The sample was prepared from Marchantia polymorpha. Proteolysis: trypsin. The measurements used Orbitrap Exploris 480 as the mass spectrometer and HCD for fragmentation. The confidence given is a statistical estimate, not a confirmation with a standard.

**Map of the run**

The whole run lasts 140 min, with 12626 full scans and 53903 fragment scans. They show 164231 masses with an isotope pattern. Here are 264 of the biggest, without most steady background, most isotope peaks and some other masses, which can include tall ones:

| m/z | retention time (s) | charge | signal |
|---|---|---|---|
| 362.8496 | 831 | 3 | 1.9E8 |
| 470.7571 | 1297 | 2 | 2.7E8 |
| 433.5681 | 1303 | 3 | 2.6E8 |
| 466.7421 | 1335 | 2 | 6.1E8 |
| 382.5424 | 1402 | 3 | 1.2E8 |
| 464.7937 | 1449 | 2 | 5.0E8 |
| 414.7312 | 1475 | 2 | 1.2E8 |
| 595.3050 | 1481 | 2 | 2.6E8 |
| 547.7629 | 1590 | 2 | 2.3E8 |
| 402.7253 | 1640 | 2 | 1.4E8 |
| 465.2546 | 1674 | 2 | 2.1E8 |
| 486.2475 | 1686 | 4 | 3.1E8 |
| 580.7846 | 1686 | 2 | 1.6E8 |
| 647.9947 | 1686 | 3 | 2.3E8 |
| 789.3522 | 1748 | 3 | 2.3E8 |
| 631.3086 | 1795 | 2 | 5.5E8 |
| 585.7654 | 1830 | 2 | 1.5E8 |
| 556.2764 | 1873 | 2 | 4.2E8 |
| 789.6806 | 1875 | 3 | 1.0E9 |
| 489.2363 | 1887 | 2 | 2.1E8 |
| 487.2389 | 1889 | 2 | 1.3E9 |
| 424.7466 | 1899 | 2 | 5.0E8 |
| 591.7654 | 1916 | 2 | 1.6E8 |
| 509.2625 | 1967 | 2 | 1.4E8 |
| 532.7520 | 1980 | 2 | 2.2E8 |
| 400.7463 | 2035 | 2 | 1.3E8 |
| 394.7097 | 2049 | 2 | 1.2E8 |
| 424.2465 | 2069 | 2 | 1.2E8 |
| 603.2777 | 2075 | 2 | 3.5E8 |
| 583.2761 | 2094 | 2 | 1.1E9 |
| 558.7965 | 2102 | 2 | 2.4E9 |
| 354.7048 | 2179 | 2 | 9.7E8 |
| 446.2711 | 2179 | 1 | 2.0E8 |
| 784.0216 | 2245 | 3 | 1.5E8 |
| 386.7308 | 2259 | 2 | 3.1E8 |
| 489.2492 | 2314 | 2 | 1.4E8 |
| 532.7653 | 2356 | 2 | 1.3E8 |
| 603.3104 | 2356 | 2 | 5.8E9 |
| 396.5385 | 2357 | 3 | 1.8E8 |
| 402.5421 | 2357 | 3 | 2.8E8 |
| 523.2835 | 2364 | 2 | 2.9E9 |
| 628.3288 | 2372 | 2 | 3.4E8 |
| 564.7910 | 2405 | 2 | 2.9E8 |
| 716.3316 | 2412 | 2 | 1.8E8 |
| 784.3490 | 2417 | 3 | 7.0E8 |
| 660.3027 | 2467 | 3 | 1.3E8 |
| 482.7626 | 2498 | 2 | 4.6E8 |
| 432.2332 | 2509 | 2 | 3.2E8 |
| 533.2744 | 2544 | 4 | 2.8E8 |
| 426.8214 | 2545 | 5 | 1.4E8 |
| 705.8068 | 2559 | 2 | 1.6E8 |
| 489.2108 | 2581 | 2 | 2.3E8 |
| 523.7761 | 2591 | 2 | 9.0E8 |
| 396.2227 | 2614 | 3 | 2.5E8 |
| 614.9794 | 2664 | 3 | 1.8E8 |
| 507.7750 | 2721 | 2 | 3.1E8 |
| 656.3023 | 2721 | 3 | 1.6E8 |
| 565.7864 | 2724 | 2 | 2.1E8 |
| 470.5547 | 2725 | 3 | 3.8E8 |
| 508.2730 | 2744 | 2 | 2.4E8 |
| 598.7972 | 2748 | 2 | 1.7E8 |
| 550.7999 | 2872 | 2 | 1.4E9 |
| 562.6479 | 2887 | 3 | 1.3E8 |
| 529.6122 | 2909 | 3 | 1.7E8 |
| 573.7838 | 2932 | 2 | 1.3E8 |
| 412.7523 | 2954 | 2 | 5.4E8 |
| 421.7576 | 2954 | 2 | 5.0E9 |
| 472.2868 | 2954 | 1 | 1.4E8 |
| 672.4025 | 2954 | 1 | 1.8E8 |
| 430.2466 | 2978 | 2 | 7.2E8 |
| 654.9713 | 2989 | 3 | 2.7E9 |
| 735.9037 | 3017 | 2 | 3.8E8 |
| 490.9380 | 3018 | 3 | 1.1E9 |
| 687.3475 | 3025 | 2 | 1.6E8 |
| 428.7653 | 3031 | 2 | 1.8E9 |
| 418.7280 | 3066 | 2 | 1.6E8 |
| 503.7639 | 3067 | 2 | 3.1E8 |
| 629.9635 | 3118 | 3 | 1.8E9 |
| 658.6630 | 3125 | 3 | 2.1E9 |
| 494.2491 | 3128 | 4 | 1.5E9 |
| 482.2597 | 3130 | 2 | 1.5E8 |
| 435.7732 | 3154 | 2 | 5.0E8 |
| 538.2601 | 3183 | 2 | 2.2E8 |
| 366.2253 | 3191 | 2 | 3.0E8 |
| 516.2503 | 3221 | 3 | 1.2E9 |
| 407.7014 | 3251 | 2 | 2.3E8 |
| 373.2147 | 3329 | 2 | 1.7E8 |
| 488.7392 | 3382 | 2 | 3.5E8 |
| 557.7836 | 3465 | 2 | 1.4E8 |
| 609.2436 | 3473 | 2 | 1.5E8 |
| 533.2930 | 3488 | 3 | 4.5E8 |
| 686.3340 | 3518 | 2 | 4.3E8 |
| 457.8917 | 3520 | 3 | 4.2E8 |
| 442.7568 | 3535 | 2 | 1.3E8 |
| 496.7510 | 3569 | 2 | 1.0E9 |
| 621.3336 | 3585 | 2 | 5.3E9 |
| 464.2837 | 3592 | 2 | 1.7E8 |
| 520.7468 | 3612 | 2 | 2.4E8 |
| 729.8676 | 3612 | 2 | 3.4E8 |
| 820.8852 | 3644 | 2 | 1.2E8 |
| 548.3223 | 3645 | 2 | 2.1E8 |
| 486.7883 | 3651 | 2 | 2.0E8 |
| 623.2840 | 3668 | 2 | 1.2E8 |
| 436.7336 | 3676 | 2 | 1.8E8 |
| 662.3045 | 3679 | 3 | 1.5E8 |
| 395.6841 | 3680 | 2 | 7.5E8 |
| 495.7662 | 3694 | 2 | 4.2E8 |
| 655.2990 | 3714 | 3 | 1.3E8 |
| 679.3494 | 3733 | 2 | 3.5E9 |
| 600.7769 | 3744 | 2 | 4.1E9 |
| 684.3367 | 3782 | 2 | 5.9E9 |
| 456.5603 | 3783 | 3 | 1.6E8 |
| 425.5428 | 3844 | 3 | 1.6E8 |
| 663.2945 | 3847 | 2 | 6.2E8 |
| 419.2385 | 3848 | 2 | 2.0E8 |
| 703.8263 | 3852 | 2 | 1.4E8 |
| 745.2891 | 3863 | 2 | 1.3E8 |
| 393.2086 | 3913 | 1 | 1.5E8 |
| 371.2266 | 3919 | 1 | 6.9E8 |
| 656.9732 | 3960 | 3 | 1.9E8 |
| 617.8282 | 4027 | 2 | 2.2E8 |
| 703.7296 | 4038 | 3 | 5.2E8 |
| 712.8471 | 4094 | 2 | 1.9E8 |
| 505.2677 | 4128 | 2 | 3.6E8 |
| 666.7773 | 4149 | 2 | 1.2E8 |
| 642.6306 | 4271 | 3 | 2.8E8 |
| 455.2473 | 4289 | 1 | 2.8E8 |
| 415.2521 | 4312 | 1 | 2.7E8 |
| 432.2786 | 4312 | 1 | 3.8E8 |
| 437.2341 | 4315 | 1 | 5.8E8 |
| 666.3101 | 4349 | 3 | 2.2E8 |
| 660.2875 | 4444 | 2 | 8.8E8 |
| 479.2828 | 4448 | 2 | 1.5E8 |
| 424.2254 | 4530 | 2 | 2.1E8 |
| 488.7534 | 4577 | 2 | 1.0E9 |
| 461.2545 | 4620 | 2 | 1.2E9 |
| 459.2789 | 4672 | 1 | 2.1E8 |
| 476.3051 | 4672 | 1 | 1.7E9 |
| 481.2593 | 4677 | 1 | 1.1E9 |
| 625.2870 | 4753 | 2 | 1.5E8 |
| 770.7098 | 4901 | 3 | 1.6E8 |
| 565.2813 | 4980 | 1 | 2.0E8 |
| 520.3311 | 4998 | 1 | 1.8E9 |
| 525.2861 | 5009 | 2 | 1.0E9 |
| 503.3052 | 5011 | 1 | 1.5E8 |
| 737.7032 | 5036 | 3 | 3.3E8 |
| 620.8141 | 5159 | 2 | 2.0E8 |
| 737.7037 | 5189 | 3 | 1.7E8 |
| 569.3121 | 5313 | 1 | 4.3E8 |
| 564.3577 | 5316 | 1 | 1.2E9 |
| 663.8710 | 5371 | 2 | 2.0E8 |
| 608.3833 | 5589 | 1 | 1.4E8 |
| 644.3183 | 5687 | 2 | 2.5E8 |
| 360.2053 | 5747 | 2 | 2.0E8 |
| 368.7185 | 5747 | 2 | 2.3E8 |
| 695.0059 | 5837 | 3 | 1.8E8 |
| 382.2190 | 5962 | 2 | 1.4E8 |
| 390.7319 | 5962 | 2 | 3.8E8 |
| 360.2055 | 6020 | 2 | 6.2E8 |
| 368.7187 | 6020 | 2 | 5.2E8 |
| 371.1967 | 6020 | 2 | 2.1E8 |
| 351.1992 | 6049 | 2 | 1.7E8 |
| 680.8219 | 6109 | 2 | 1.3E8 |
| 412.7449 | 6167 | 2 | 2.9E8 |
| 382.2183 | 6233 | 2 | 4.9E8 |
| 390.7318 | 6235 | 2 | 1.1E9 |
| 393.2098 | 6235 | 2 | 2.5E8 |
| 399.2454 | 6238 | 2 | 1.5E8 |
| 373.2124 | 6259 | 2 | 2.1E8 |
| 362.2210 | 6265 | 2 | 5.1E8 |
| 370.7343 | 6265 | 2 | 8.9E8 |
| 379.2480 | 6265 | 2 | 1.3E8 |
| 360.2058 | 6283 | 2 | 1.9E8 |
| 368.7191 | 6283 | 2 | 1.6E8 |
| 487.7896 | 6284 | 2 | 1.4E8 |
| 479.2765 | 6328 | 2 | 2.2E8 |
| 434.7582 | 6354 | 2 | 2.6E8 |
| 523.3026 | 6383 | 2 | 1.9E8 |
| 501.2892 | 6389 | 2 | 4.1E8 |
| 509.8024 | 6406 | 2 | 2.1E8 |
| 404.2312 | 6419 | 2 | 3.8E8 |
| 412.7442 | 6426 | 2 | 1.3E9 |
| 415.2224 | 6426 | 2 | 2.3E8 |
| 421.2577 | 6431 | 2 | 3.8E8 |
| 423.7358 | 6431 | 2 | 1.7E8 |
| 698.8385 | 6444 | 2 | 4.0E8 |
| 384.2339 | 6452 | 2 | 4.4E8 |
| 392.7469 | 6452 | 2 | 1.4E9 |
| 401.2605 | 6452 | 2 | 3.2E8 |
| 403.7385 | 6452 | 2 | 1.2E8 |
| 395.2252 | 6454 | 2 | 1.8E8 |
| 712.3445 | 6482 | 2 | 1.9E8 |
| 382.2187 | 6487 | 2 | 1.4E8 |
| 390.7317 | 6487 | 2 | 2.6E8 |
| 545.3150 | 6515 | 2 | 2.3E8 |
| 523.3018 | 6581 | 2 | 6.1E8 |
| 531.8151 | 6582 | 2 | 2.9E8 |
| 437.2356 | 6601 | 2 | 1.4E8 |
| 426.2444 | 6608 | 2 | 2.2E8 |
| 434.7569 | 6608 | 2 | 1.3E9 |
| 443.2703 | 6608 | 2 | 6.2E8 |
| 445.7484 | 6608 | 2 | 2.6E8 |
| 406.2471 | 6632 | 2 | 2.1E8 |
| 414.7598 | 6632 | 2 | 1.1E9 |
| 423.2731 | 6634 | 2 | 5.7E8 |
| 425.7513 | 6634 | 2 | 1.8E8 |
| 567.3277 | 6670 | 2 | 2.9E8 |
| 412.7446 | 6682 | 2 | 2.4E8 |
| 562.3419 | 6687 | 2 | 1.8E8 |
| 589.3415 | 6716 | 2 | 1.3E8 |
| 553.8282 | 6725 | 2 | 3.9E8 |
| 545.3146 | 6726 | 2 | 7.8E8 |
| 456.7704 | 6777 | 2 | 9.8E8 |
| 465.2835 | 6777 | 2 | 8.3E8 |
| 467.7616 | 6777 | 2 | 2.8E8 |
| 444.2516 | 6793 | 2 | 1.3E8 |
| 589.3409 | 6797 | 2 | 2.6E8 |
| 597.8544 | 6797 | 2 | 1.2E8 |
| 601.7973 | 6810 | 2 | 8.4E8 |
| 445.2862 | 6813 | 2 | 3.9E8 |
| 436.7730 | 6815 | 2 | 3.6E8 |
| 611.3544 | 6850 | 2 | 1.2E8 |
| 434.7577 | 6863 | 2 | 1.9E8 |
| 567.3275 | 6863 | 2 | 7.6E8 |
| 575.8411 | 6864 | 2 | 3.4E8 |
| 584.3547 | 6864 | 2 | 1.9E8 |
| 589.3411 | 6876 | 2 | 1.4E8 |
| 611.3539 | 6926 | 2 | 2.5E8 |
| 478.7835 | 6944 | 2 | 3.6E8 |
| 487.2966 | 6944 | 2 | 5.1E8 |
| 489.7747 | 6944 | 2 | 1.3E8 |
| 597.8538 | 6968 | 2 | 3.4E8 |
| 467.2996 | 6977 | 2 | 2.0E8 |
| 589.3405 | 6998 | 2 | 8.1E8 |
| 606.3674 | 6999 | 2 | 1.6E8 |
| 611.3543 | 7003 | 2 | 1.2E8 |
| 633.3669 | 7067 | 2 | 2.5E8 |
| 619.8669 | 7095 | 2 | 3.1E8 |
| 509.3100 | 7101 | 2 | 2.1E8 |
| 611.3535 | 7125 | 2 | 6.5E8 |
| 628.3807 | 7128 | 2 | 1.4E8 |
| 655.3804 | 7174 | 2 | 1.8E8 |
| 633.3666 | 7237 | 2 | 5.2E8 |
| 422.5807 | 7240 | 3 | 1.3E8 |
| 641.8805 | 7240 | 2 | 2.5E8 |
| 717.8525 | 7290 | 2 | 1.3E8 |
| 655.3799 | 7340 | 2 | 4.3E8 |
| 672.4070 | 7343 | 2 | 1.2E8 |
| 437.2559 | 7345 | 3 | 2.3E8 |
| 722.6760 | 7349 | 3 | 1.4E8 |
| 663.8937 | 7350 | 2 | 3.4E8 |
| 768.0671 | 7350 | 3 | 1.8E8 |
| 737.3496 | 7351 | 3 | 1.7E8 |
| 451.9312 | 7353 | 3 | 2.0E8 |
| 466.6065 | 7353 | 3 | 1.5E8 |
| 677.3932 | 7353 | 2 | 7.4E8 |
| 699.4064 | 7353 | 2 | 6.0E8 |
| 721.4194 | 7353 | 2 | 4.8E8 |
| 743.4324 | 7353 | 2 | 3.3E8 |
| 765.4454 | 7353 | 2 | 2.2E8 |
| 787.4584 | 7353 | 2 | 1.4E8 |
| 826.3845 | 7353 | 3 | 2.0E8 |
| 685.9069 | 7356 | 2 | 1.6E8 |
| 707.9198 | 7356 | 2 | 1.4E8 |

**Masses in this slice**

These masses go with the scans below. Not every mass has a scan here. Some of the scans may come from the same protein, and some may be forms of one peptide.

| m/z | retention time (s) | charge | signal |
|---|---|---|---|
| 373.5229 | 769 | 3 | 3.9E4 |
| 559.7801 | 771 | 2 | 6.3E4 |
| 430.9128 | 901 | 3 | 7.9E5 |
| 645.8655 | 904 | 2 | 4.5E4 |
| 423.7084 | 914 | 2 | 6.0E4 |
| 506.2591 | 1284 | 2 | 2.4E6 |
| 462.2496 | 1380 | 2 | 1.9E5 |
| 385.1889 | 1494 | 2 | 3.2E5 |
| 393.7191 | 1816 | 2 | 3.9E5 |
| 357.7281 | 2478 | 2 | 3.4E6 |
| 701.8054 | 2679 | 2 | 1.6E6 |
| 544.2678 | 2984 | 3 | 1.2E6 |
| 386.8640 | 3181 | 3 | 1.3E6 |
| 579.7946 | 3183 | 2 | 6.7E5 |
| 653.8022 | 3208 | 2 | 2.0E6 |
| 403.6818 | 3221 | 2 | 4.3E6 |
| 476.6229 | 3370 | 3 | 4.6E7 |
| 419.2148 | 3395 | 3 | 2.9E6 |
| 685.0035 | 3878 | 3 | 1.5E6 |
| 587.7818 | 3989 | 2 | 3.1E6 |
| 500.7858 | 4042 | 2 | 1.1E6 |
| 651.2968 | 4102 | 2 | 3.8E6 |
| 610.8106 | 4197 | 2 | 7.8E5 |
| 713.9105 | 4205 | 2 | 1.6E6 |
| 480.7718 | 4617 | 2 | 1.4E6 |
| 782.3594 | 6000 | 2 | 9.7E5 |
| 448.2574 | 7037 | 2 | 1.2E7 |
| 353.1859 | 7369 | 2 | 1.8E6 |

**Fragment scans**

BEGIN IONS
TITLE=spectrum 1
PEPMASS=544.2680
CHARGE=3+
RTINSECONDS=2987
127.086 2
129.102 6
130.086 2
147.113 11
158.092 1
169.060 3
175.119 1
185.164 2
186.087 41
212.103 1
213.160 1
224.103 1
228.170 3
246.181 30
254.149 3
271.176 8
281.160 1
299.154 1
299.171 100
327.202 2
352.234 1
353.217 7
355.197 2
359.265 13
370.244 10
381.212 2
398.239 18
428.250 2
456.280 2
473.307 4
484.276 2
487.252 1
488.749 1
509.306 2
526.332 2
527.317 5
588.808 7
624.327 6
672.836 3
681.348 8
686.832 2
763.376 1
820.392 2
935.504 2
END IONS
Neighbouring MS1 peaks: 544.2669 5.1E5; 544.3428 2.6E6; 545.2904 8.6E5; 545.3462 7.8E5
Best match: DGPNASLRPQSEGFR
Est. probability: 0.90
Labelled peaks:
- y1+, 175.119
- y7+, 820.392
- y8++, 488.749
- y10++, 588.808
- y11++, 624.327
- y12++, 681.348
- y1-NH3+, 158.092
- y12-NH3++, 672.836

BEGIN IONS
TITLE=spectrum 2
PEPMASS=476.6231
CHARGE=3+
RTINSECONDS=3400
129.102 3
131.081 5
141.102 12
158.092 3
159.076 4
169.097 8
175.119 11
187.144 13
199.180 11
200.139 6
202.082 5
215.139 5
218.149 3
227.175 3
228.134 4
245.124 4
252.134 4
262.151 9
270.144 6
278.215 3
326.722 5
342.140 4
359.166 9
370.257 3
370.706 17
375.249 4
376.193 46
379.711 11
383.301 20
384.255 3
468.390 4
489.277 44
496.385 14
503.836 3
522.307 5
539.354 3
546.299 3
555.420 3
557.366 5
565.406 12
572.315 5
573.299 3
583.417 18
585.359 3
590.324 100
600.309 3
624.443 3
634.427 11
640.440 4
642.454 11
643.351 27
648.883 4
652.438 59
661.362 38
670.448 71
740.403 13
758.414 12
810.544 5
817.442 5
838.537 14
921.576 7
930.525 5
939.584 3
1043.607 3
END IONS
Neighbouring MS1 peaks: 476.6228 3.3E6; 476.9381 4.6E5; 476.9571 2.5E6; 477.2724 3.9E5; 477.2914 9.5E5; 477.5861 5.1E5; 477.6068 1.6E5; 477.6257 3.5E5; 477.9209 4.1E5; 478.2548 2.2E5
Best match: LALSLLAGVAAVSSR
Est. probability: 0.50
Labelled peaks:
- y1+, 175.119
- y2+, 262.151
- y6+, 590.324
- y9+, 817.442
- y10+, 930.525
- y11+, 1043.607
- y11++, 522.307
- b9+, 838.537
- y1-NH3+, 158.092
- y2-NH3+, 245.124
- y6-H2O+, 572.315
- y6-NH3+, 573.299
- y14-H2O++, 648.883
- internal AGV, 228.134

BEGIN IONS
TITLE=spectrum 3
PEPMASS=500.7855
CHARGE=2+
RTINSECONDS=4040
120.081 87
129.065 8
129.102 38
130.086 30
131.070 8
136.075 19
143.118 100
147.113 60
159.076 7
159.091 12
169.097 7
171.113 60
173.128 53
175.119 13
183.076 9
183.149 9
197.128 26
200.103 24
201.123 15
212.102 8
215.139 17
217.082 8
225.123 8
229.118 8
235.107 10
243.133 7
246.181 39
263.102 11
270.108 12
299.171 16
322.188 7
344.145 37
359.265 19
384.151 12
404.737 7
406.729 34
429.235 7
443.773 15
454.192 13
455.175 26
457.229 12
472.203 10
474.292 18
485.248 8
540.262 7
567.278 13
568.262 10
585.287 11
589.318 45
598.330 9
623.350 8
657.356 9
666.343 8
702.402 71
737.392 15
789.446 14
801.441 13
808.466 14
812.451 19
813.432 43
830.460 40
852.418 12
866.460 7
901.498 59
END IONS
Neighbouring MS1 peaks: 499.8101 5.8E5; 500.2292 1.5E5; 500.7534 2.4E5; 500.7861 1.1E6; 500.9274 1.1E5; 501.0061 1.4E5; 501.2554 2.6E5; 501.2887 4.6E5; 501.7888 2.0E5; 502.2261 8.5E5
Best match: VAQLDDLVK
Est. probability: 0.99
Labelled peaks:
- y1+, 147.113
- y2+, 246.181
- y3+, 359.265
- y4+, 474.292
- y5+, 589.318
- y6+, 702.402
- y7+, 830.460
- y8+, 901.498
- b2+, 171.113
- b3+, 299.171
- y1-H2O+, 129.102
- y1-NH3+, 130.086
- y7-H2O+, 812.451
- y7-NH3+, 813.432
- y7-H2O++, 406.729
- a2+, 143.118
- internal AQ, 200.103
- internal LD-CO, 201.123
- internal LD, 229.118
- internal LDD, 344.145
- internal LDDL, 457.229
- internal QLDD, 472.203

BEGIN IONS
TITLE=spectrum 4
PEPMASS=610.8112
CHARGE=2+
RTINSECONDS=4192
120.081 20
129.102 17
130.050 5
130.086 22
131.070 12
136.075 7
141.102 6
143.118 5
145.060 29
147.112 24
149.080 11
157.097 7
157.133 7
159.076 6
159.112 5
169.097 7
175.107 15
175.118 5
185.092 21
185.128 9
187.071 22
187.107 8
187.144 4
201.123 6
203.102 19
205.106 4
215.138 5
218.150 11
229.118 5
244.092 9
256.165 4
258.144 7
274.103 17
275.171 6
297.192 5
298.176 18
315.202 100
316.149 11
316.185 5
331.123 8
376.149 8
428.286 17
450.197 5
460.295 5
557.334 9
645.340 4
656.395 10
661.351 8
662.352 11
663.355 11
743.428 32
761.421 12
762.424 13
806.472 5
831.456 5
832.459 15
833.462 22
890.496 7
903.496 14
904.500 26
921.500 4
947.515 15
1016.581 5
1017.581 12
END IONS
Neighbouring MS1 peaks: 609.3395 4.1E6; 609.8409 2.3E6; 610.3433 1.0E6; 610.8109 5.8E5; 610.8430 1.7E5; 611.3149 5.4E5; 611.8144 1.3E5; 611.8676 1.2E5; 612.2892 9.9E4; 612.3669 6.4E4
Best match: SGEGFSVEIPAK
Est. probability: 0.99
Labelled peaks:
- y1+, 147.112
- y2+, 218.150
- y3+, 315.202
- y4+, 428.286
- y6+, 656.395
- y7+, 743.428
- y8+, 890.496
- y9+, 947.515
- b2+, 145.060
- b3+, 274.103
- b4+, 331.123
- y1-H2O+, 129.102
- y1-NH3+, 130.086
- y2-NH3+, 201.123
- y3-H2O+, 297.192
- y3-NH3+, 298.176
- internal PA-CO, 141.102
- internal GE-CO, 159.076
- internal SV-CO, 159.112
- internal PA, 169.097
- internal GE, 187.071
- internal SV, 187.107
- internal VE, 229.118
- internal GEG, 244.092
- internal SVE, 316.149
- immonium F, 120.081

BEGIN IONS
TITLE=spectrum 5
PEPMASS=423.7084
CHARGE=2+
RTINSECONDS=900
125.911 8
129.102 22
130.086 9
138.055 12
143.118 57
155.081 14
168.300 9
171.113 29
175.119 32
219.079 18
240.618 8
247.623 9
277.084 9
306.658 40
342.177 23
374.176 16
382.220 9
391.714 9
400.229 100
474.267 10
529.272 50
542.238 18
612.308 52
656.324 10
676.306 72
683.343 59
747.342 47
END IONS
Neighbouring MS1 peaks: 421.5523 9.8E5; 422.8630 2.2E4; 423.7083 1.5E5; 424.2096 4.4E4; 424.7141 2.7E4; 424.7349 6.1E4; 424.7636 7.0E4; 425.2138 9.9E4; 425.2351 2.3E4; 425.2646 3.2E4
Best match: VAM[Oxidation]EPQR
Est. probability: 0.99
Labelled peaks:
- y1+, 175.119
- y3+, 400.229
- y4+, 529.272
- y5+, 676.306
- y6+, 747.342
- y6++, 374.176
- b2+, 171.113
- y3-H2O+, 382.220
- y5-CH4SO+, 612.308
- y6-CH4SO+, 683.343
- y6-CH4SO++, 342.177
- a2+, 143.118
- precursor-CH4SO++, 391.714
- internal AM[Oxidation], 219.079
- internal M[Oxidation]E, 277.084

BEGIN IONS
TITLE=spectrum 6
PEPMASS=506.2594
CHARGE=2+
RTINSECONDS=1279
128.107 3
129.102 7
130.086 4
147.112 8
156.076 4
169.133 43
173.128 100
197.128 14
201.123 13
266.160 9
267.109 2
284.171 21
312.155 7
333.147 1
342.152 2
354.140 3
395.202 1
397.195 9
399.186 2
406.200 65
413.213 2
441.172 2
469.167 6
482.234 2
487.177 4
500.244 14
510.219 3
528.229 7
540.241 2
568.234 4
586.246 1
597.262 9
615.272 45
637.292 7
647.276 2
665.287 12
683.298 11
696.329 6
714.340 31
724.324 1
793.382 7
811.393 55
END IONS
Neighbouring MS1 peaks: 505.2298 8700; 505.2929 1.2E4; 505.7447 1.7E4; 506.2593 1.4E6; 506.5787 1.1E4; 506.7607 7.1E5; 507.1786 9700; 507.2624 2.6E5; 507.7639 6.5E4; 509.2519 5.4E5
Best match: SLPVDSEHK
Est. probability: 0.99
Labelled peaks:
- y1+, 147.112
- y2+, 284.171
- y3+, 413.213
- y4+, 500.244
- y5+, 615.272
- y6+, 714.340
- y7+, 811.393
- y7++, 406.200
- b2+, 201.123
- y1-H2O+, 129.102
- y1-NH3+, 130.086
- y2-H2O+, 266.160
- y3-H2O+, 395.202
- y4-H2O+, 482.234
- y5-H2O+, 597.262
- y6-H2O+, 696.329
- y7-H2O+, 793.382
- y7-H2O++, 397.195
- a2+, 173.128
- internal PV-CO, 169.133
- internal PV, 197.128
- internal EH, 267.109
- internal PVD, 312.155
- internal SEH, 354.140
- internal PVDS, 399.186
- internal DSEH, 469.167
- internal PVDSE, 528.229
- internal PVDSEH, 665.287

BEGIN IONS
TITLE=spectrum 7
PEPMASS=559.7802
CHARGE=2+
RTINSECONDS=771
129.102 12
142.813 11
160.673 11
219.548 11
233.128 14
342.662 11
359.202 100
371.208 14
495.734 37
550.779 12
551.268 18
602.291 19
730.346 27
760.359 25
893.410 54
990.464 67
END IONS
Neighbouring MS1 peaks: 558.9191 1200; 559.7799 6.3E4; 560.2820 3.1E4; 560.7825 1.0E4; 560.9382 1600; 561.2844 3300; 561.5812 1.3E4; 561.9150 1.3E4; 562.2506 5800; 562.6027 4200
Best match: KPYQQDPSR
Est. probability: 0.99
Labelled peaks:
- y3+, 359.202
- y5+, 602.291
- y6+, 730.346
- y7+, 893.410
- y8+, 990.464
- y8++, 495.734
- b6+, 760.359
- b3-H2O+, 371.208
- precursor-H2O++, 550.779
- precursor-NH3++, 551.268

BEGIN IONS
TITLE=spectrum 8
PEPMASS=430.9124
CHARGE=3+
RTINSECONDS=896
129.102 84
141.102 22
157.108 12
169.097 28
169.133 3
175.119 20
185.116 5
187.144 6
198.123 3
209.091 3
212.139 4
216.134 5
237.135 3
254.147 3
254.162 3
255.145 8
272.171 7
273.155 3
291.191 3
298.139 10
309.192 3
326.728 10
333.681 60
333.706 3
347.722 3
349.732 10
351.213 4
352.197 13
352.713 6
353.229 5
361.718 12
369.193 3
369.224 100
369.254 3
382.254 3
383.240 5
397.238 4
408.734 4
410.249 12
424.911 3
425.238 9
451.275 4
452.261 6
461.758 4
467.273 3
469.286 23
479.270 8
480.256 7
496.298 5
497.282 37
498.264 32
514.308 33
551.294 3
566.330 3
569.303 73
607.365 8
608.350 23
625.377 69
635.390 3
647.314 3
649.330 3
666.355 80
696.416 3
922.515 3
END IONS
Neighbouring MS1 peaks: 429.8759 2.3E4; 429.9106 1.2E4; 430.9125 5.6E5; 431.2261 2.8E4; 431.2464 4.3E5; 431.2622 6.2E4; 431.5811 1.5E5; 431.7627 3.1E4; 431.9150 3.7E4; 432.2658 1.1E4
Best match: RPVGSKPAEPPR
Est. probability: 0.99
Labelled peaks:
- y1+, 175.119
- y2+, 272.171
- y3+, 369.224
- y3++, 185.116
- y4+, 498.264
- y5+, 569.303
- y6+, 666.355
- y6++, 333.681
- b2+, 254.162
- b3+, 353.229
- b4+, 410.249
- b5+, 497.282
- b6+, 625.377
- b7++, 361.718
- b8++, 397.238
- b9+, 922.515
- b9++, 461.758
- y1-H2O+, 157.108
- y2-NH3+, 255.145
- y3-H2O+, 351.213
- y3-NH3+, 352.197
- y5-H2O+, 551.294
- y6-NH3+, 649.330
- b2-NH3+, 237.135
- b5-H2O+, 479.270
- b5-NH3+, 480.256
- b6-H2O+, 607.365
- b6-NH3+, 608.350
- b7-H2O++, 352.713
- a4+, 382.254
- a5+, 469.286
- precursor-H2O+++, 424.911
- precursor-NH3+++, 425.238
- internal PA-CO, 141.102
- internal PA, 169.097
- internal SK-H2O, 198.123
- internal SK, 216.134
- internal PVG, 254.147
- internal GSK, 273.155
- internal PAE, 298.139
- internal PVGSKP, 566.330

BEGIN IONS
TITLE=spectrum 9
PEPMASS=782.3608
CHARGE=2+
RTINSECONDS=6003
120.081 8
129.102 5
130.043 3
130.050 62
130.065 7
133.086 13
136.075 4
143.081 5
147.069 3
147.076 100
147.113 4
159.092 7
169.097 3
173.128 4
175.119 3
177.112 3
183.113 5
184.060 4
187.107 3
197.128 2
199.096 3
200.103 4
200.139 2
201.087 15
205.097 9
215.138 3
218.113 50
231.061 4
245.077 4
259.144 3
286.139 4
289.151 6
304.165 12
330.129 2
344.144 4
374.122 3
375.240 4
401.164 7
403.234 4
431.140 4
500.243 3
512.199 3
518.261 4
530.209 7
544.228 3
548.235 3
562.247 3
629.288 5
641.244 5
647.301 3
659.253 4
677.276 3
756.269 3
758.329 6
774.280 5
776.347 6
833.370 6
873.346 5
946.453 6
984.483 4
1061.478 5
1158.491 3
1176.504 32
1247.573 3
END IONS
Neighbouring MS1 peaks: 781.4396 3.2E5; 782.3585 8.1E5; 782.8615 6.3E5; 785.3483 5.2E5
Best match: FGVVDEEGLDDVAAQ
Est. probability: 0.99
Labelled peaks:
- y1+, 147.076
- y2+, 218.113
- y3+, 289.151
- b2+, 205.097
- b3+, 304.165
- b4+, 403.234
- b5+, 518.261
- b6+, 647.301
- b7+, 776.347
- b8+, 833.370
- b9+, 946.453
- b10+, 1061.478
- b11+, 1176.504
- y1-NH3+, 130.050
- y2-H2O+, 200.103
- y2-NH3+, 201.087
- b6-H2O+, 629.288
- b7-H2O+, 758.329
- b11-H2O+, 1158.491
- a4+, 375.240
- internal AA, 143.081
- internal DD, 231.061
- internal DE, 245.077
- internal GLD, 286.139
- internal DDV, 330.129
- internal VDE, 344.144
- internal DEE, 374.122
- internal GLDD, 401.164
- internal DEEG, 431.140
- immonium F, 120.081

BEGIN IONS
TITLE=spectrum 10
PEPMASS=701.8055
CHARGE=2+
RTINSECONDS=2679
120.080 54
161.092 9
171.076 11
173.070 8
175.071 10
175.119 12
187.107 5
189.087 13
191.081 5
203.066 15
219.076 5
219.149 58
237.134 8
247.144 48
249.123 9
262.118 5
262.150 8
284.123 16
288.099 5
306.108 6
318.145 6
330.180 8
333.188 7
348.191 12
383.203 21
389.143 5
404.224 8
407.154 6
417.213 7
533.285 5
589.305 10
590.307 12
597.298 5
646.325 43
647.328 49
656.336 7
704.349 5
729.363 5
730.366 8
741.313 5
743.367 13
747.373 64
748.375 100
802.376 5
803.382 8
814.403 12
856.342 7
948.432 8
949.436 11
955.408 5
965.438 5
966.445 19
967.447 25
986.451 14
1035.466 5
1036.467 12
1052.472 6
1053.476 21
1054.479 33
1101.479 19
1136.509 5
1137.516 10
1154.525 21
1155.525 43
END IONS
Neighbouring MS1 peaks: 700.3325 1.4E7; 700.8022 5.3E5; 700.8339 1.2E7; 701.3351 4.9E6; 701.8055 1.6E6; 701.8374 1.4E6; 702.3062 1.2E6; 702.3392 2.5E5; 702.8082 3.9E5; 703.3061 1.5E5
Best match: DSVDGDASSSVHVQ
Est. probability: 0.90
Labelled peaks:
- y3+, 383.203
- y6+, 656.336
- y7+, 743.367
- y8+, 814.403
- y10+, 986.451
- y11+, 1101.479
- b2+, 203.066
- b3-H2O+, 284.123
- a2+, 175.071

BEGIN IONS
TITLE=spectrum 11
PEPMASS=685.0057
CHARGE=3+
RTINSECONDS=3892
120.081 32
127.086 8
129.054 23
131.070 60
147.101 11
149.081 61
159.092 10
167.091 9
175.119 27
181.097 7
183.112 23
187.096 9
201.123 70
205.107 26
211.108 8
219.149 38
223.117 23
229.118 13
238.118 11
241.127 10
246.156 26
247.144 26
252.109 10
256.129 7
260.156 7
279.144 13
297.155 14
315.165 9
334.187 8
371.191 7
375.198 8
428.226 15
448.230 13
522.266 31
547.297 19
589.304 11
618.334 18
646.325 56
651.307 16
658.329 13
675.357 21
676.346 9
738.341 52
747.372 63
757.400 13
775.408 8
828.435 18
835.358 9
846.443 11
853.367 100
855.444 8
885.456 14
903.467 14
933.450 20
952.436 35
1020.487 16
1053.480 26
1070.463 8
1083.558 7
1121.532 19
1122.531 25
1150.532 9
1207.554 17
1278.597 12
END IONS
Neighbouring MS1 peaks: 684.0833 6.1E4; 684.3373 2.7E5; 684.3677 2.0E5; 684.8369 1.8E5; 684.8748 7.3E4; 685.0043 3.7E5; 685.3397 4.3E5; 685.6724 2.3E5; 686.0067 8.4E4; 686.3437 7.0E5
Best match: EVPVHNVAGPTVDSEFEAR
Est. probability: 0.99
Labelled peaks:
- y1+, 175.119
- y2+, 246.156
- y3+, 375.198
- y4+, 522.266
- y5+, 651.307
- y6+, 738.341
- y7+, 853.367
- y8+, 952.436
- y9+, 1053.480
- y10+, 1150.532
- y11+, 1207.554
- y12+, 1278.597
- b2+, 229.118
- b6+, 676.346
- b7+, 775.408
- b8+, 846.443
- b9+, 903.467
- b13++, 658.329
- y7-H2O+, 835.358
- b2-H2O+, 211.108
- b7-H2O+, 757.400
- b8-H2O+, 828.435
- b9-H2O+, 885.456
- b11-H2O+, 1083.558
- a2+, 201.123
- internal GPT-H2O, 238.118
- internal HN, 252.109
- internal GPT, 256.129
- internal PVH, 334.187
- internal PVHN, 448.230
- internal PVHNV, 547.297
- internal PVHNVA, 618.334
- immonium F, 120.081

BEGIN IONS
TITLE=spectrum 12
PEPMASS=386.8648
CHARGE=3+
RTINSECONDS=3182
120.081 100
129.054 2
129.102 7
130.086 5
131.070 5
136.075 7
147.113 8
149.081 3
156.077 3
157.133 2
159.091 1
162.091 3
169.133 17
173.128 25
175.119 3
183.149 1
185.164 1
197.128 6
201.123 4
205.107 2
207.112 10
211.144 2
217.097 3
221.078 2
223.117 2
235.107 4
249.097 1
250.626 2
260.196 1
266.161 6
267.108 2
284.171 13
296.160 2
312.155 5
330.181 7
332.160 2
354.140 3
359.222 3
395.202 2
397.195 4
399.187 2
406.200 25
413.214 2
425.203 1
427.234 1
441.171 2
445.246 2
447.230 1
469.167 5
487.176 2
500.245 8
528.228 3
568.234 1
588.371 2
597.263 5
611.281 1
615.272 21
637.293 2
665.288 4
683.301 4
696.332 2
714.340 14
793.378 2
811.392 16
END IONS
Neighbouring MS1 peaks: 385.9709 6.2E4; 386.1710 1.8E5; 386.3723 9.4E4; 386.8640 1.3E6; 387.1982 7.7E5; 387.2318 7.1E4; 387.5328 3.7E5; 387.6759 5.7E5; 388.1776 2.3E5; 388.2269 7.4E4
Compared with scan 6, the neutral mass is about 147.07 Da heavier. Recurring here: that scan's y1+, y2+, y3+, y4+, y5+, y6+, y7+ and y7++.
Best match: FSLPVDSEHK
Est. probability: 0.99
Labelled peaks:
- y1+, 147.113
- y2+, 284.171
- y3+, 413.214
- y3++, 207.112
- y4+, 500.245
- y4++, 250.626
- y5+, 615.272
- y6+, 714.340
- y7+, 811.392
- y7++, 406.200
- b2+, 235.107
- b4+, 445.246
- y1-H2O+, 129.102
- y1-NH3+, 130.086
- y2-H2O+, 266.161
- y3-H2O+, 395.202
- y5-H2O+, 597.263
- y6-H2O+, 696.332
- y7-H2O+, 793.378
- y7-H2O++, 397.195
- b2-H2O+, 217.097
- b3-H2O+, 330.181
- b4-H2O+, 427.234
- internal PV-CO, 169.133
- internal SL-CO, 173.128
- internal LP-CO, 183.149
- internal PV, 197.128
- internal SL, 201.123
- internal LP, 211.144
- internal EH-H2O, 249.097
- internal EH, 267.108
- internal PVD, 312.155
- internal SEH, 354.140
- internal PVDS, 399.187
- internal DSEH, 469.167
- internal PVDSE, 528.228
- internal PVDSEH, 665.288
- immonium F, 120.081

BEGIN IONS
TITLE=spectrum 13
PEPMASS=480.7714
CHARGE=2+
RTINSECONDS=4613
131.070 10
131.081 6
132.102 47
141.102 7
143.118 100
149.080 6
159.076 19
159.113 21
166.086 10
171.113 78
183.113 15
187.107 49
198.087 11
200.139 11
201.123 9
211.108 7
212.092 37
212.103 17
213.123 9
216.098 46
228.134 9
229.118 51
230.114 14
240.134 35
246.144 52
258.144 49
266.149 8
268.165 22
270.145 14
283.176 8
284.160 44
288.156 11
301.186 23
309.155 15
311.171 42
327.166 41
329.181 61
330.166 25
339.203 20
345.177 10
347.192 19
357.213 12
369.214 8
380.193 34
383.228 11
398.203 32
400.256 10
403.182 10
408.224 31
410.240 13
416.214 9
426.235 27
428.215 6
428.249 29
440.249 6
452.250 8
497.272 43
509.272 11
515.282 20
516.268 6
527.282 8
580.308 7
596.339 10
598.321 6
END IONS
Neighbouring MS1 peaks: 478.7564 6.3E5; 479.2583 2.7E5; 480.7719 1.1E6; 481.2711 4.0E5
Best match: VASAVSVTNL
Est. probability: 0.98
Labelled peaks:
- y1+, 132.102
- y2+, 246.144
- y3+, 347.192
- b2+, 171.113
- b3+, 258.144
- b4+, 329.181
- b5+, 428.249
- b6+, 515.282
- y2-H2O+, 228.134
- y2-NH3+, 229.118
- y3-NH3+, 330.166
- y5-NH3+, 516.268
- b3-H2O+, 240.134
- b4-H2O+, 311.171
- b5-H2O+, 410.240
- b6-H2O+, 497.272
- b7-H2O+, 596.339
- a2+, 143.118
- a4+, 301.186
- a5+, 400.256
- internal AS-CO, 131.081
- internal AS, 159.076
- internal VS-CO, 159.113
- internal VT-H2O, 183.113
- internal VS, 187.107
- internal TN-H2O, 198.087
- internal VT, 201.123
- internal ASA-H2O, 212.103
- internal TN, 216.098
- internal ASA, 230.114
- internal SVT-H2O, 270.145
- internal SVT, 288.156
- internal SAVS, 345.177
- internal AVSV, 357.213

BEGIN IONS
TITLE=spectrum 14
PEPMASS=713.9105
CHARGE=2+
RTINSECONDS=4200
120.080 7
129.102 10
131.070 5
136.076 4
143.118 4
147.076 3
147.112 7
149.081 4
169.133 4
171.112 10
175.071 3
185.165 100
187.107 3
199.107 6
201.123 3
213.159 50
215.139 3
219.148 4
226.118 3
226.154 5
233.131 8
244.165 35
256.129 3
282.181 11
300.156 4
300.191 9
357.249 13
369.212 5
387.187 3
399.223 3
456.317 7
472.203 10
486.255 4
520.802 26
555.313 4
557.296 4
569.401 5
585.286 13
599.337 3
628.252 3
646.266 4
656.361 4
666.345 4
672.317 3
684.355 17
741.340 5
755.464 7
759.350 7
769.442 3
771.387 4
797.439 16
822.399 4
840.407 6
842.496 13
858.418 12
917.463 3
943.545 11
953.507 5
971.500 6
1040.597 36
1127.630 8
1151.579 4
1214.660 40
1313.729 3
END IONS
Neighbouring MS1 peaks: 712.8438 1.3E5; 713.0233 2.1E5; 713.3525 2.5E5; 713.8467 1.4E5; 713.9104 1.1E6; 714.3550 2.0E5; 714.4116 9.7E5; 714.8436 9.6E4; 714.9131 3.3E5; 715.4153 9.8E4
Best match: IVSSPTSGEIVLPK
Est. probability: 0.99
Labelled peaks:
- y1+, 147.112
- y2+, 244.165
- y3+, 357.249
- y4+, 456.317
- y5+, 569.401
- y7+, 755.464
- y8+, 842.496
- y9+, 943.545
- y10+, 1040.597
- y10++, 520.802
- y11+, 1127.630
- y12+, 1214.660
- y13+, 1313.729
- b2+, 213.159
- b3+, 300.191
- b9+, 858.418
- b10+, 971.500
- y1-H2O+, 129.102
- y2-H2O+, 226.154
- y11-H2O++, 555.313
- b3-H2O+, 282.181
- b4-H2O+, 369.212
- b9-H2O+, 840.407
- a2+, 185.165
- internal SS-CO, 147.076
- internal PT-CO, 171.112
- internal SS, 175.071
- internal VS, 187.107
- internal PT, 199.107
- internal GEI, 300.156
- internal SGEI, 387.187
- internal GEIV, 399.223
- internal PTSGE, 472.203
- internal PTSGEI, 585.286

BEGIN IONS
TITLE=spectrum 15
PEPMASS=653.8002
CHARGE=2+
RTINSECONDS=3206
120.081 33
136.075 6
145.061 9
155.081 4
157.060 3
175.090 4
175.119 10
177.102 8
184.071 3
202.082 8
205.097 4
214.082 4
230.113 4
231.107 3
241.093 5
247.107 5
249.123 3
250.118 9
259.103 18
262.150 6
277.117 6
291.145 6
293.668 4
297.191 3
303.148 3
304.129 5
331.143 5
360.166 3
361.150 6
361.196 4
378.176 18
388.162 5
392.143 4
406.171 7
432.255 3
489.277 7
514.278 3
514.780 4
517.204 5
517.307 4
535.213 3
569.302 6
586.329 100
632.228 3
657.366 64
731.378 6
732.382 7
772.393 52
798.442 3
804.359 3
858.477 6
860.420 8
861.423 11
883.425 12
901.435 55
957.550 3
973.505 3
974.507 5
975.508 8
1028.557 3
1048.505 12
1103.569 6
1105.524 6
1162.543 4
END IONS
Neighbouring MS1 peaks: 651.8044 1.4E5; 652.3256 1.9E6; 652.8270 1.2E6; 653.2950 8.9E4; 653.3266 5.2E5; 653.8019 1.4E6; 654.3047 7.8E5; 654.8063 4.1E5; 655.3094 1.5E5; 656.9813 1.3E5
Best match: SGGGFEDAPGGISR
Est. probability: 0.99
Labelled peaks:
- y1+, 175.119
- y2+, 262.150
- y4+, 432.255
- y5+, 489.277
- y6+, 586.329
- y7+, 657.366
- y8+, 772.393
- y9+, 901.435
- y10+, 1048.505
- y11+, 1105.524
- y12+, 1162.543
- b2+, 145.061
- b3+, 202.082
- b4+, 259.103
- b5+, 406.171
- b6+, 535.213
- y6-NH3+, 569.302
- y9-H2O+, 883.425
- b3-H2O+, 184.071
- b4-H2O+, 241.093
- b5-H2O+, 388.162
- b6-H2O+, 517.204
- b7-H2O+, 632.228
- a4+, 231.107
- a5+, 378.176
- internal PG, 155.081
- internal GF-CO, 177.102
- internal GF, 205.097
- internal FE-CO, 249.123
- internal FE, 277.117
- internal FED, 392.143
- immonium F, 120.081
Another precursor seems to contribute: MAGAIESAVNQGR (2+), giving b4+ 331.143, y7+ 731.378, y8+ 860.420, y9+ 973.505

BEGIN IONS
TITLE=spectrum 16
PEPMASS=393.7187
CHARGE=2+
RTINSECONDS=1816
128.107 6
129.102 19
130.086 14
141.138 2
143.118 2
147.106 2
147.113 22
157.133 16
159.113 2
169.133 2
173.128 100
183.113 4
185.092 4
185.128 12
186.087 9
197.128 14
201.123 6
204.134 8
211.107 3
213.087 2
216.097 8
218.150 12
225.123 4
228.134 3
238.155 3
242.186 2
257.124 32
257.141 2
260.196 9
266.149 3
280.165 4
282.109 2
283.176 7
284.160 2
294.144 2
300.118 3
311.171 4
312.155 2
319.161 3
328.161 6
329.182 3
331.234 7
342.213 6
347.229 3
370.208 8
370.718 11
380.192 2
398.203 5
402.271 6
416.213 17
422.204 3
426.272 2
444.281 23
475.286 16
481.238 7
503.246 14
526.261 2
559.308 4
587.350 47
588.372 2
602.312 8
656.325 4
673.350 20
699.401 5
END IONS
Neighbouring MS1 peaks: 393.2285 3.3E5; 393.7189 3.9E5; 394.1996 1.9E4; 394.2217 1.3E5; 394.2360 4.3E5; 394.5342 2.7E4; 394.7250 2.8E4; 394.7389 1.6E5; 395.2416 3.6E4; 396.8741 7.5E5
Best match: LAVSPDGK
Est. probability: 0.99
Labelled peaks:
- y1+, 147.113
- y2+, 204.134
- y3+, 319.161
- y4+, 416.213
- y5+, 503.246
- y6+, 602.312
- y7+, 673.350
- b2+, 185.128
- y1-H2O+, 129.102
- y1-NH3+, 130.086
- y4-H2O+, 398.203
- y7-NH3+, 656.325
- a2+, 157.133
- internal VSP-H2O, 266.149
- internal SPD-H2O, 282.109
- internal VSP, 284.160
- internal SPD, 300.118

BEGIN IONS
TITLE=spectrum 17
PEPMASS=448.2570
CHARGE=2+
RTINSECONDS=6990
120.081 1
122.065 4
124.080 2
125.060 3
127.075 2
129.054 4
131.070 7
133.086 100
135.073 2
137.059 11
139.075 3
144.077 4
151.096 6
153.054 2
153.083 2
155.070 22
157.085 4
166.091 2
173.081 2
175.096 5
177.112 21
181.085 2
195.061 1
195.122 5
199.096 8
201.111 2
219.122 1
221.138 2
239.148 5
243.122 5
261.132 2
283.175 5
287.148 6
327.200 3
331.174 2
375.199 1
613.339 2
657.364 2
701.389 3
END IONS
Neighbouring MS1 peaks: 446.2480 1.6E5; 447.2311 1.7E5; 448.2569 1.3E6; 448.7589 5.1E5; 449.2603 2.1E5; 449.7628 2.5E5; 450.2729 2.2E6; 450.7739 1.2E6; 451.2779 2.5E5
Best match: not identified

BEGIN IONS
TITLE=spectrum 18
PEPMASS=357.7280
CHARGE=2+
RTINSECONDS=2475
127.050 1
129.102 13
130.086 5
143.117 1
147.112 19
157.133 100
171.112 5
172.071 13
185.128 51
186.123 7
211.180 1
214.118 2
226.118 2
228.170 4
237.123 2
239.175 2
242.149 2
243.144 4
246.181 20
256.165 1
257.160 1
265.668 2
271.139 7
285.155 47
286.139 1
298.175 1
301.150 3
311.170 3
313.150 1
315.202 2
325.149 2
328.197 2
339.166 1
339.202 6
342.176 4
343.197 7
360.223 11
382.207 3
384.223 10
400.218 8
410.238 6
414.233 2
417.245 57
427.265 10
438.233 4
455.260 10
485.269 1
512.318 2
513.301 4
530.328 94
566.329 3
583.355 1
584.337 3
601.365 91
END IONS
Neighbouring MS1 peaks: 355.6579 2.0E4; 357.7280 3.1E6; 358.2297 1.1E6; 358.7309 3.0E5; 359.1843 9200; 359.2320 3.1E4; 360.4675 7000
Best match: LALGNVK
Est. probability: 0.99
Labelled peaks:
- y1+, 147.112
- y2+, 246.181
- y3+, 360.223
- y4+, 417.245
- y5+, 530.328
- y5++, 265.668
- y6+, 601.365
- b2+, 185.128
- y1-H2O+, 129.102
- y1-NH3+, 130.086
- y2-H2O+, 228.170
- y3-NH3+, 343.197
- y4-NH3+, 400.218
- y5-NH3+, 513.301
- y6-NH3+, 584.337
- a2+, 157.133
- internal LG-CO, 143.117
- internal LG, 171.112
- internal GN, 172.071
- internal NV-CO, 186.123
- internal NV, 214.118
- internal ALG, 242.149
- internal GNV, 271.139
- internal LGN, 285.155
- internal LGNV, 384.223

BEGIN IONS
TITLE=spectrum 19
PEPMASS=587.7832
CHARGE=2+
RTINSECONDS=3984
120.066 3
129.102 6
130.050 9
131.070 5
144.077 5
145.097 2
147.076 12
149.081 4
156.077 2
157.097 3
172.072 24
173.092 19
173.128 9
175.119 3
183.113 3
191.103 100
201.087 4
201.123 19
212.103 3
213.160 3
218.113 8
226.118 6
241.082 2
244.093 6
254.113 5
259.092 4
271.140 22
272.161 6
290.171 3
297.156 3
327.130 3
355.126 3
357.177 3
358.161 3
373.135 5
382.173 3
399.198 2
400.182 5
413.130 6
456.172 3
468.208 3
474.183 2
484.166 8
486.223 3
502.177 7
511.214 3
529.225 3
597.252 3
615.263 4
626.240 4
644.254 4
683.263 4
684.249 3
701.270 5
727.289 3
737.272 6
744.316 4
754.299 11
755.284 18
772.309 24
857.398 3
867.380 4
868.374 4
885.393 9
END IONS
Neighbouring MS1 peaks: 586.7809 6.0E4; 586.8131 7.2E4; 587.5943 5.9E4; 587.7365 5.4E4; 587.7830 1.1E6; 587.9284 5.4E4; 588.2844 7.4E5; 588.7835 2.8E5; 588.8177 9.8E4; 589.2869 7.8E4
Best match: no reliable match

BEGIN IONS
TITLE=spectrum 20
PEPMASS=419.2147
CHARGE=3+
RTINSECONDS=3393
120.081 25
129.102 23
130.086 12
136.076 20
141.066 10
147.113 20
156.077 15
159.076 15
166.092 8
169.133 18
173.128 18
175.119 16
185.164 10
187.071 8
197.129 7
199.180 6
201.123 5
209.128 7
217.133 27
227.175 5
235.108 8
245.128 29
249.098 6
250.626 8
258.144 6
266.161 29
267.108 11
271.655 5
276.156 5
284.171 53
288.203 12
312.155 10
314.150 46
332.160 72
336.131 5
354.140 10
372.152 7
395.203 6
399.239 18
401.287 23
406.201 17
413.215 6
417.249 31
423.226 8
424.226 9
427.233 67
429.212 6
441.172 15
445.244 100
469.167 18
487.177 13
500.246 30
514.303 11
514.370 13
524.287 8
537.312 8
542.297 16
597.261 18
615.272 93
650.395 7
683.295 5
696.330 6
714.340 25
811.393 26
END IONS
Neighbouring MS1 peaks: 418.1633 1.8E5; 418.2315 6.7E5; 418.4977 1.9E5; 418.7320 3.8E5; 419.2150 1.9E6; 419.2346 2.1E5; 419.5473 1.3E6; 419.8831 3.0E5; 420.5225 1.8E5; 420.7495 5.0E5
Compared with scan 12, the neutral mass is about 97.05 Da heavier. The peaks in common include scan 12's y2+, y3+, y4+, y4++, y5+, y6+, y7+ and y7++. Shifted by that mass: scan 12's b2+ to 332.160 (b3+ here), b4+ to 542.297 (b5+ here).
Best match: PFSLPVDSEHK
Est. probability: 0.99
Labelled peaks:
- y1+, 147.113
- y2+, 284.171
- y3+, 413.215
- y4+, 500.246
- y4++, 250.626
- y5+, 615.272
- y6+, 714.340
- y7+, 811.393
- y7++, 406.201
- b2+, 245.128
- b3+, 332.160
- b4+, 445.244
- b5+, 542.297
- y1-H2O+, 129.102
- y1-NH3+, 130.086
- y2-H2O+, 266.161
- y3-H2O+, 395.203
- y5-H2O+, 597.261
- y6-H2O+, 696.330
- b3-H2O+, 314.150
- b4-H2O+, 427.233
- b5-H2O+, 524.287
- a2+, 217.133
- a4+, 417.249
- a5+, 514.303
- internal PV-CO, 169.133
- internal SL-CO, 173.128
- internal PV, 197.129
- internal SL, 201.123
- internal FS, 235.108
- internal EH-H2O, 249.098
- internal EH, 267.108
- internal PVD, 312.155
- internal SEH-H2O, 336.131
- internal SEH, 354.140
- internal DSEH, 469.167
- immonium F, 120.081

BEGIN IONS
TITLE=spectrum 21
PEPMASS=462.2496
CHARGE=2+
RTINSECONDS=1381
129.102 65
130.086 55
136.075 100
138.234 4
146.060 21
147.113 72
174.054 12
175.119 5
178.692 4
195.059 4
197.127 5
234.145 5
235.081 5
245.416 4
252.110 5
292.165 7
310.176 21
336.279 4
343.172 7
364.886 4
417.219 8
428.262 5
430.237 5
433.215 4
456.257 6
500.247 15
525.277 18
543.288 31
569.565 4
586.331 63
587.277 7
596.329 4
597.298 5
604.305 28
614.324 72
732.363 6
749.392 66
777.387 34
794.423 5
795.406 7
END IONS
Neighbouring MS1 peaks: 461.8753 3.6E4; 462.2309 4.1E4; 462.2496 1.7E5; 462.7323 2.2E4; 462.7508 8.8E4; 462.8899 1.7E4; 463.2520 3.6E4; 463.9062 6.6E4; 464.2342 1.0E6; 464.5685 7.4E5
Best match: RGELSAYK
Est. probability: 0.85
Labelled peaks:
- y1+, 147.113
- y2+, 310.176
- b3+, 343.172
- b4+, 456.257
- b5+, 543.288
- b6+, 614.324
- b7+, 777.387
- y1-H2O+, 129.102
- y1-NH3+, 130.086
- y2-H2O+, 292.165
- b5-H2O+, 525.277
- b6-NH3+, 597.298
- a4+, 428.262
- a6+, 586.331
- a7+, 749.392
- immonium Y, 136.075

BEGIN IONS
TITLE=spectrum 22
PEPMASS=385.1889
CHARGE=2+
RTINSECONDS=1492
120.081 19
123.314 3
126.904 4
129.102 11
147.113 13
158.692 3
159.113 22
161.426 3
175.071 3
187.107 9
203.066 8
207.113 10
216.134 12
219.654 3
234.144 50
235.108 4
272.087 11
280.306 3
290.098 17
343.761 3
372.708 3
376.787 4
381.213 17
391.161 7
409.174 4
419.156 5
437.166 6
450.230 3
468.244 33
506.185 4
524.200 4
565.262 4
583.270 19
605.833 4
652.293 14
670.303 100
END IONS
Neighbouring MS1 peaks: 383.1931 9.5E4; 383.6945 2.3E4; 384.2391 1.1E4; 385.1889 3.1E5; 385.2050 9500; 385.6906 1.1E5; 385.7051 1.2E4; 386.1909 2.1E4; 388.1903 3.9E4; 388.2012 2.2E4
Best match: VSDSFSK
Est. probability: 0.99
Labelled peaks:
- y1+, 147.113
- y2+, 234.144
- y3+, 381.213
- y4+, 468.244
- y5+, 583.270
- y6+, 670.303
- b2+, 187.107
- y1-H2O+, 129.102
- y2-H2O+, 216.134
- y4-H2O+, 450.230
- y5-H2O+, 565.262
- y6-H2O+, 652.293
- a2+, 159.113
- internal SD-CO, 175.071
- internal SD, 203.066
- internal SF-CO, 207.113
- internal SF, 235.108
- internal SDS-H2O, 272.087
- internal SDS, 290.098
- internal SDSF, 437.166
- immonium F, 120.081

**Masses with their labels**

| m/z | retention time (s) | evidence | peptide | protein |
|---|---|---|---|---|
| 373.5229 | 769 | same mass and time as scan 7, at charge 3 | KPYQQDPSR | DUF7792 domain-containing protein (A0A176VZH1) |
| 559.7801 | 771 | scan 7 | KPYQQDPSR | DUF7792 domain-containing protein (A0A176VZH1) |
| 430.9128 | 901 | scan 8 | RPVGSKPAEPPR | DUF7792 domain-containing protein (A0A176VZH1) |
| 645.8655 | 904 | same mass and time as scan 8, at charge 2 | RPVGSKPAEPPR | DUF7792 domain-containing protein (A0A176VZH1) |
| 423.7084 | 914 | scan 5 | VAM[Oxidation]EPQR | AAA+ ATPase domain-containing protein (A0A176W7G6) |
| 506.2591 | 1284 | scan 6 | SLPVDSEHK | Nitrate/nitrite transporter (A0A176WRI5) |
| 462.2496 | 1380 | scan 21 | RGELSAYK | AAA+ ATPase domain-containing protein (A0A176W7G6) |
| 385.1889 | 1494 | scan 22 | VSDSFSK | Nitrate/nitrite transporter (A0A176WRI5) |
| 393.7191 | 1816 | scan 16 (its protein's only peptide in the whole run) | LAVSPDGK | Anaphase-promoting complex subunit 4 WD40 domain-containing protein (A0AAF6AZU2) (rests on one peptide) |
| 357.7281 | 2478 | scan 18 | LALGNVK | DUF7792 domain-containing protein (A0A176VZH1) |
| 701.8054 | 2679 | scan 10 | DSVDGDASSSVHVQ | Nitrate/nitrite transporter (A0A176WRI5) |
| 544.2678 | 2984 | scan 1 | DGPNASLRPQSEGFR | Sacsin/Nov domain-containing protein (A0A176VUX3) |
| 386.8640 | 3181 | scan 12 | FSLPVDSEHK | Nitrate/nitrite transporter (A0A176WRI5) |
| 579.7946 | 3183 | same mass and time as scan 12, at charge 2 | FSLPVDSEHK | Nitrate/nitrite transporter (A0A176WRI5) |
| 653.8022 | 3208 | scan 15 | SGGGFEDAPGGISR | Uncharacterized protein (A0A176VJN6) |
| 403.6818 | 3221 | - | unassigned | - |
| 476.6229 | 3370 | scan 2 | LALSLLAGVAAVSSR (uncertain) | 23 kDa subunit of oxygen evolving system of photosystem II (A0A176W0G6), if the peptide is right |
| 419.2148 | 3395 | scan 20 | PFSLPVDSEHK | Nitrate/nitrite transporter (A0A176WRI5) |
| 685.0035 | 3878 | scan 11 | EVPVHNVAGPTVDSEFEAR | Nitrate/nitrite transporter (A0A176WRI5) |
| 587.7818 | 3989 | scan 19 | unassigned | - |
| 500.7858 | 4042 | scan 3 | VAQLDDLVK | AAA+ ATPase domain-containing protein (A0A176W7G6) |
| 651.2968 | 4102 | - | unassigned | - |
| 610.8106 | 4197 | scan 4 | SGEGFSVEIPAK | 23 kDa subunit of oxygen evolving system of photosystem II (A0A176W0G6) |
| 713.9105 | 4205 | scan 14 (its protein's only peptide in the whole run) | IVSSPTSGEIVLPK | Ubiquitin carboxyl-terminal hydrolase (A0AAF6B1C1) (rests on one peptide) |
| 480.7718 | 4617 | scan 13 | VASAVSVTNL | Nitrate/nitrite transporter (A0A176WRI5) |
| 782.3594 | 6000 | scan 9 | FGVVDEEGLDDVAAQ | AAA+ ATPase domain-containing protein (A0A176W7G6) |
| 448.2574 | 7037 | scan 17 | unassigned | - |
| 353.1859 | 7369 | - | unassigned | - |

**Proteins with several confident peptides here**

- Scans 3, 5, 9 and 21: 4 peptides of AAA+ ATPase domain-containing protein (AXG93_146s1020, A0A176W7G6). These scans cover residues 401-431 and 472-479 of its 1186 residues.
- Scans 6, 10, 11, 12, 13, 20 and 22: 7 peptides of Nitrate/nitrite transporter (AXG93_1587s1330, A0A176WRI5). These scans cover residues 6-38, 44-54, 271-277 and 520-529 of its 529 residues.
- Scans 7, 8 and 18: 3 peptides of DUF7792 domain-containing protein (AXG93_812s1000, A0A176VZH1). These scans cover residues 361-372, 383-391 and 463-469 of its 699 residues.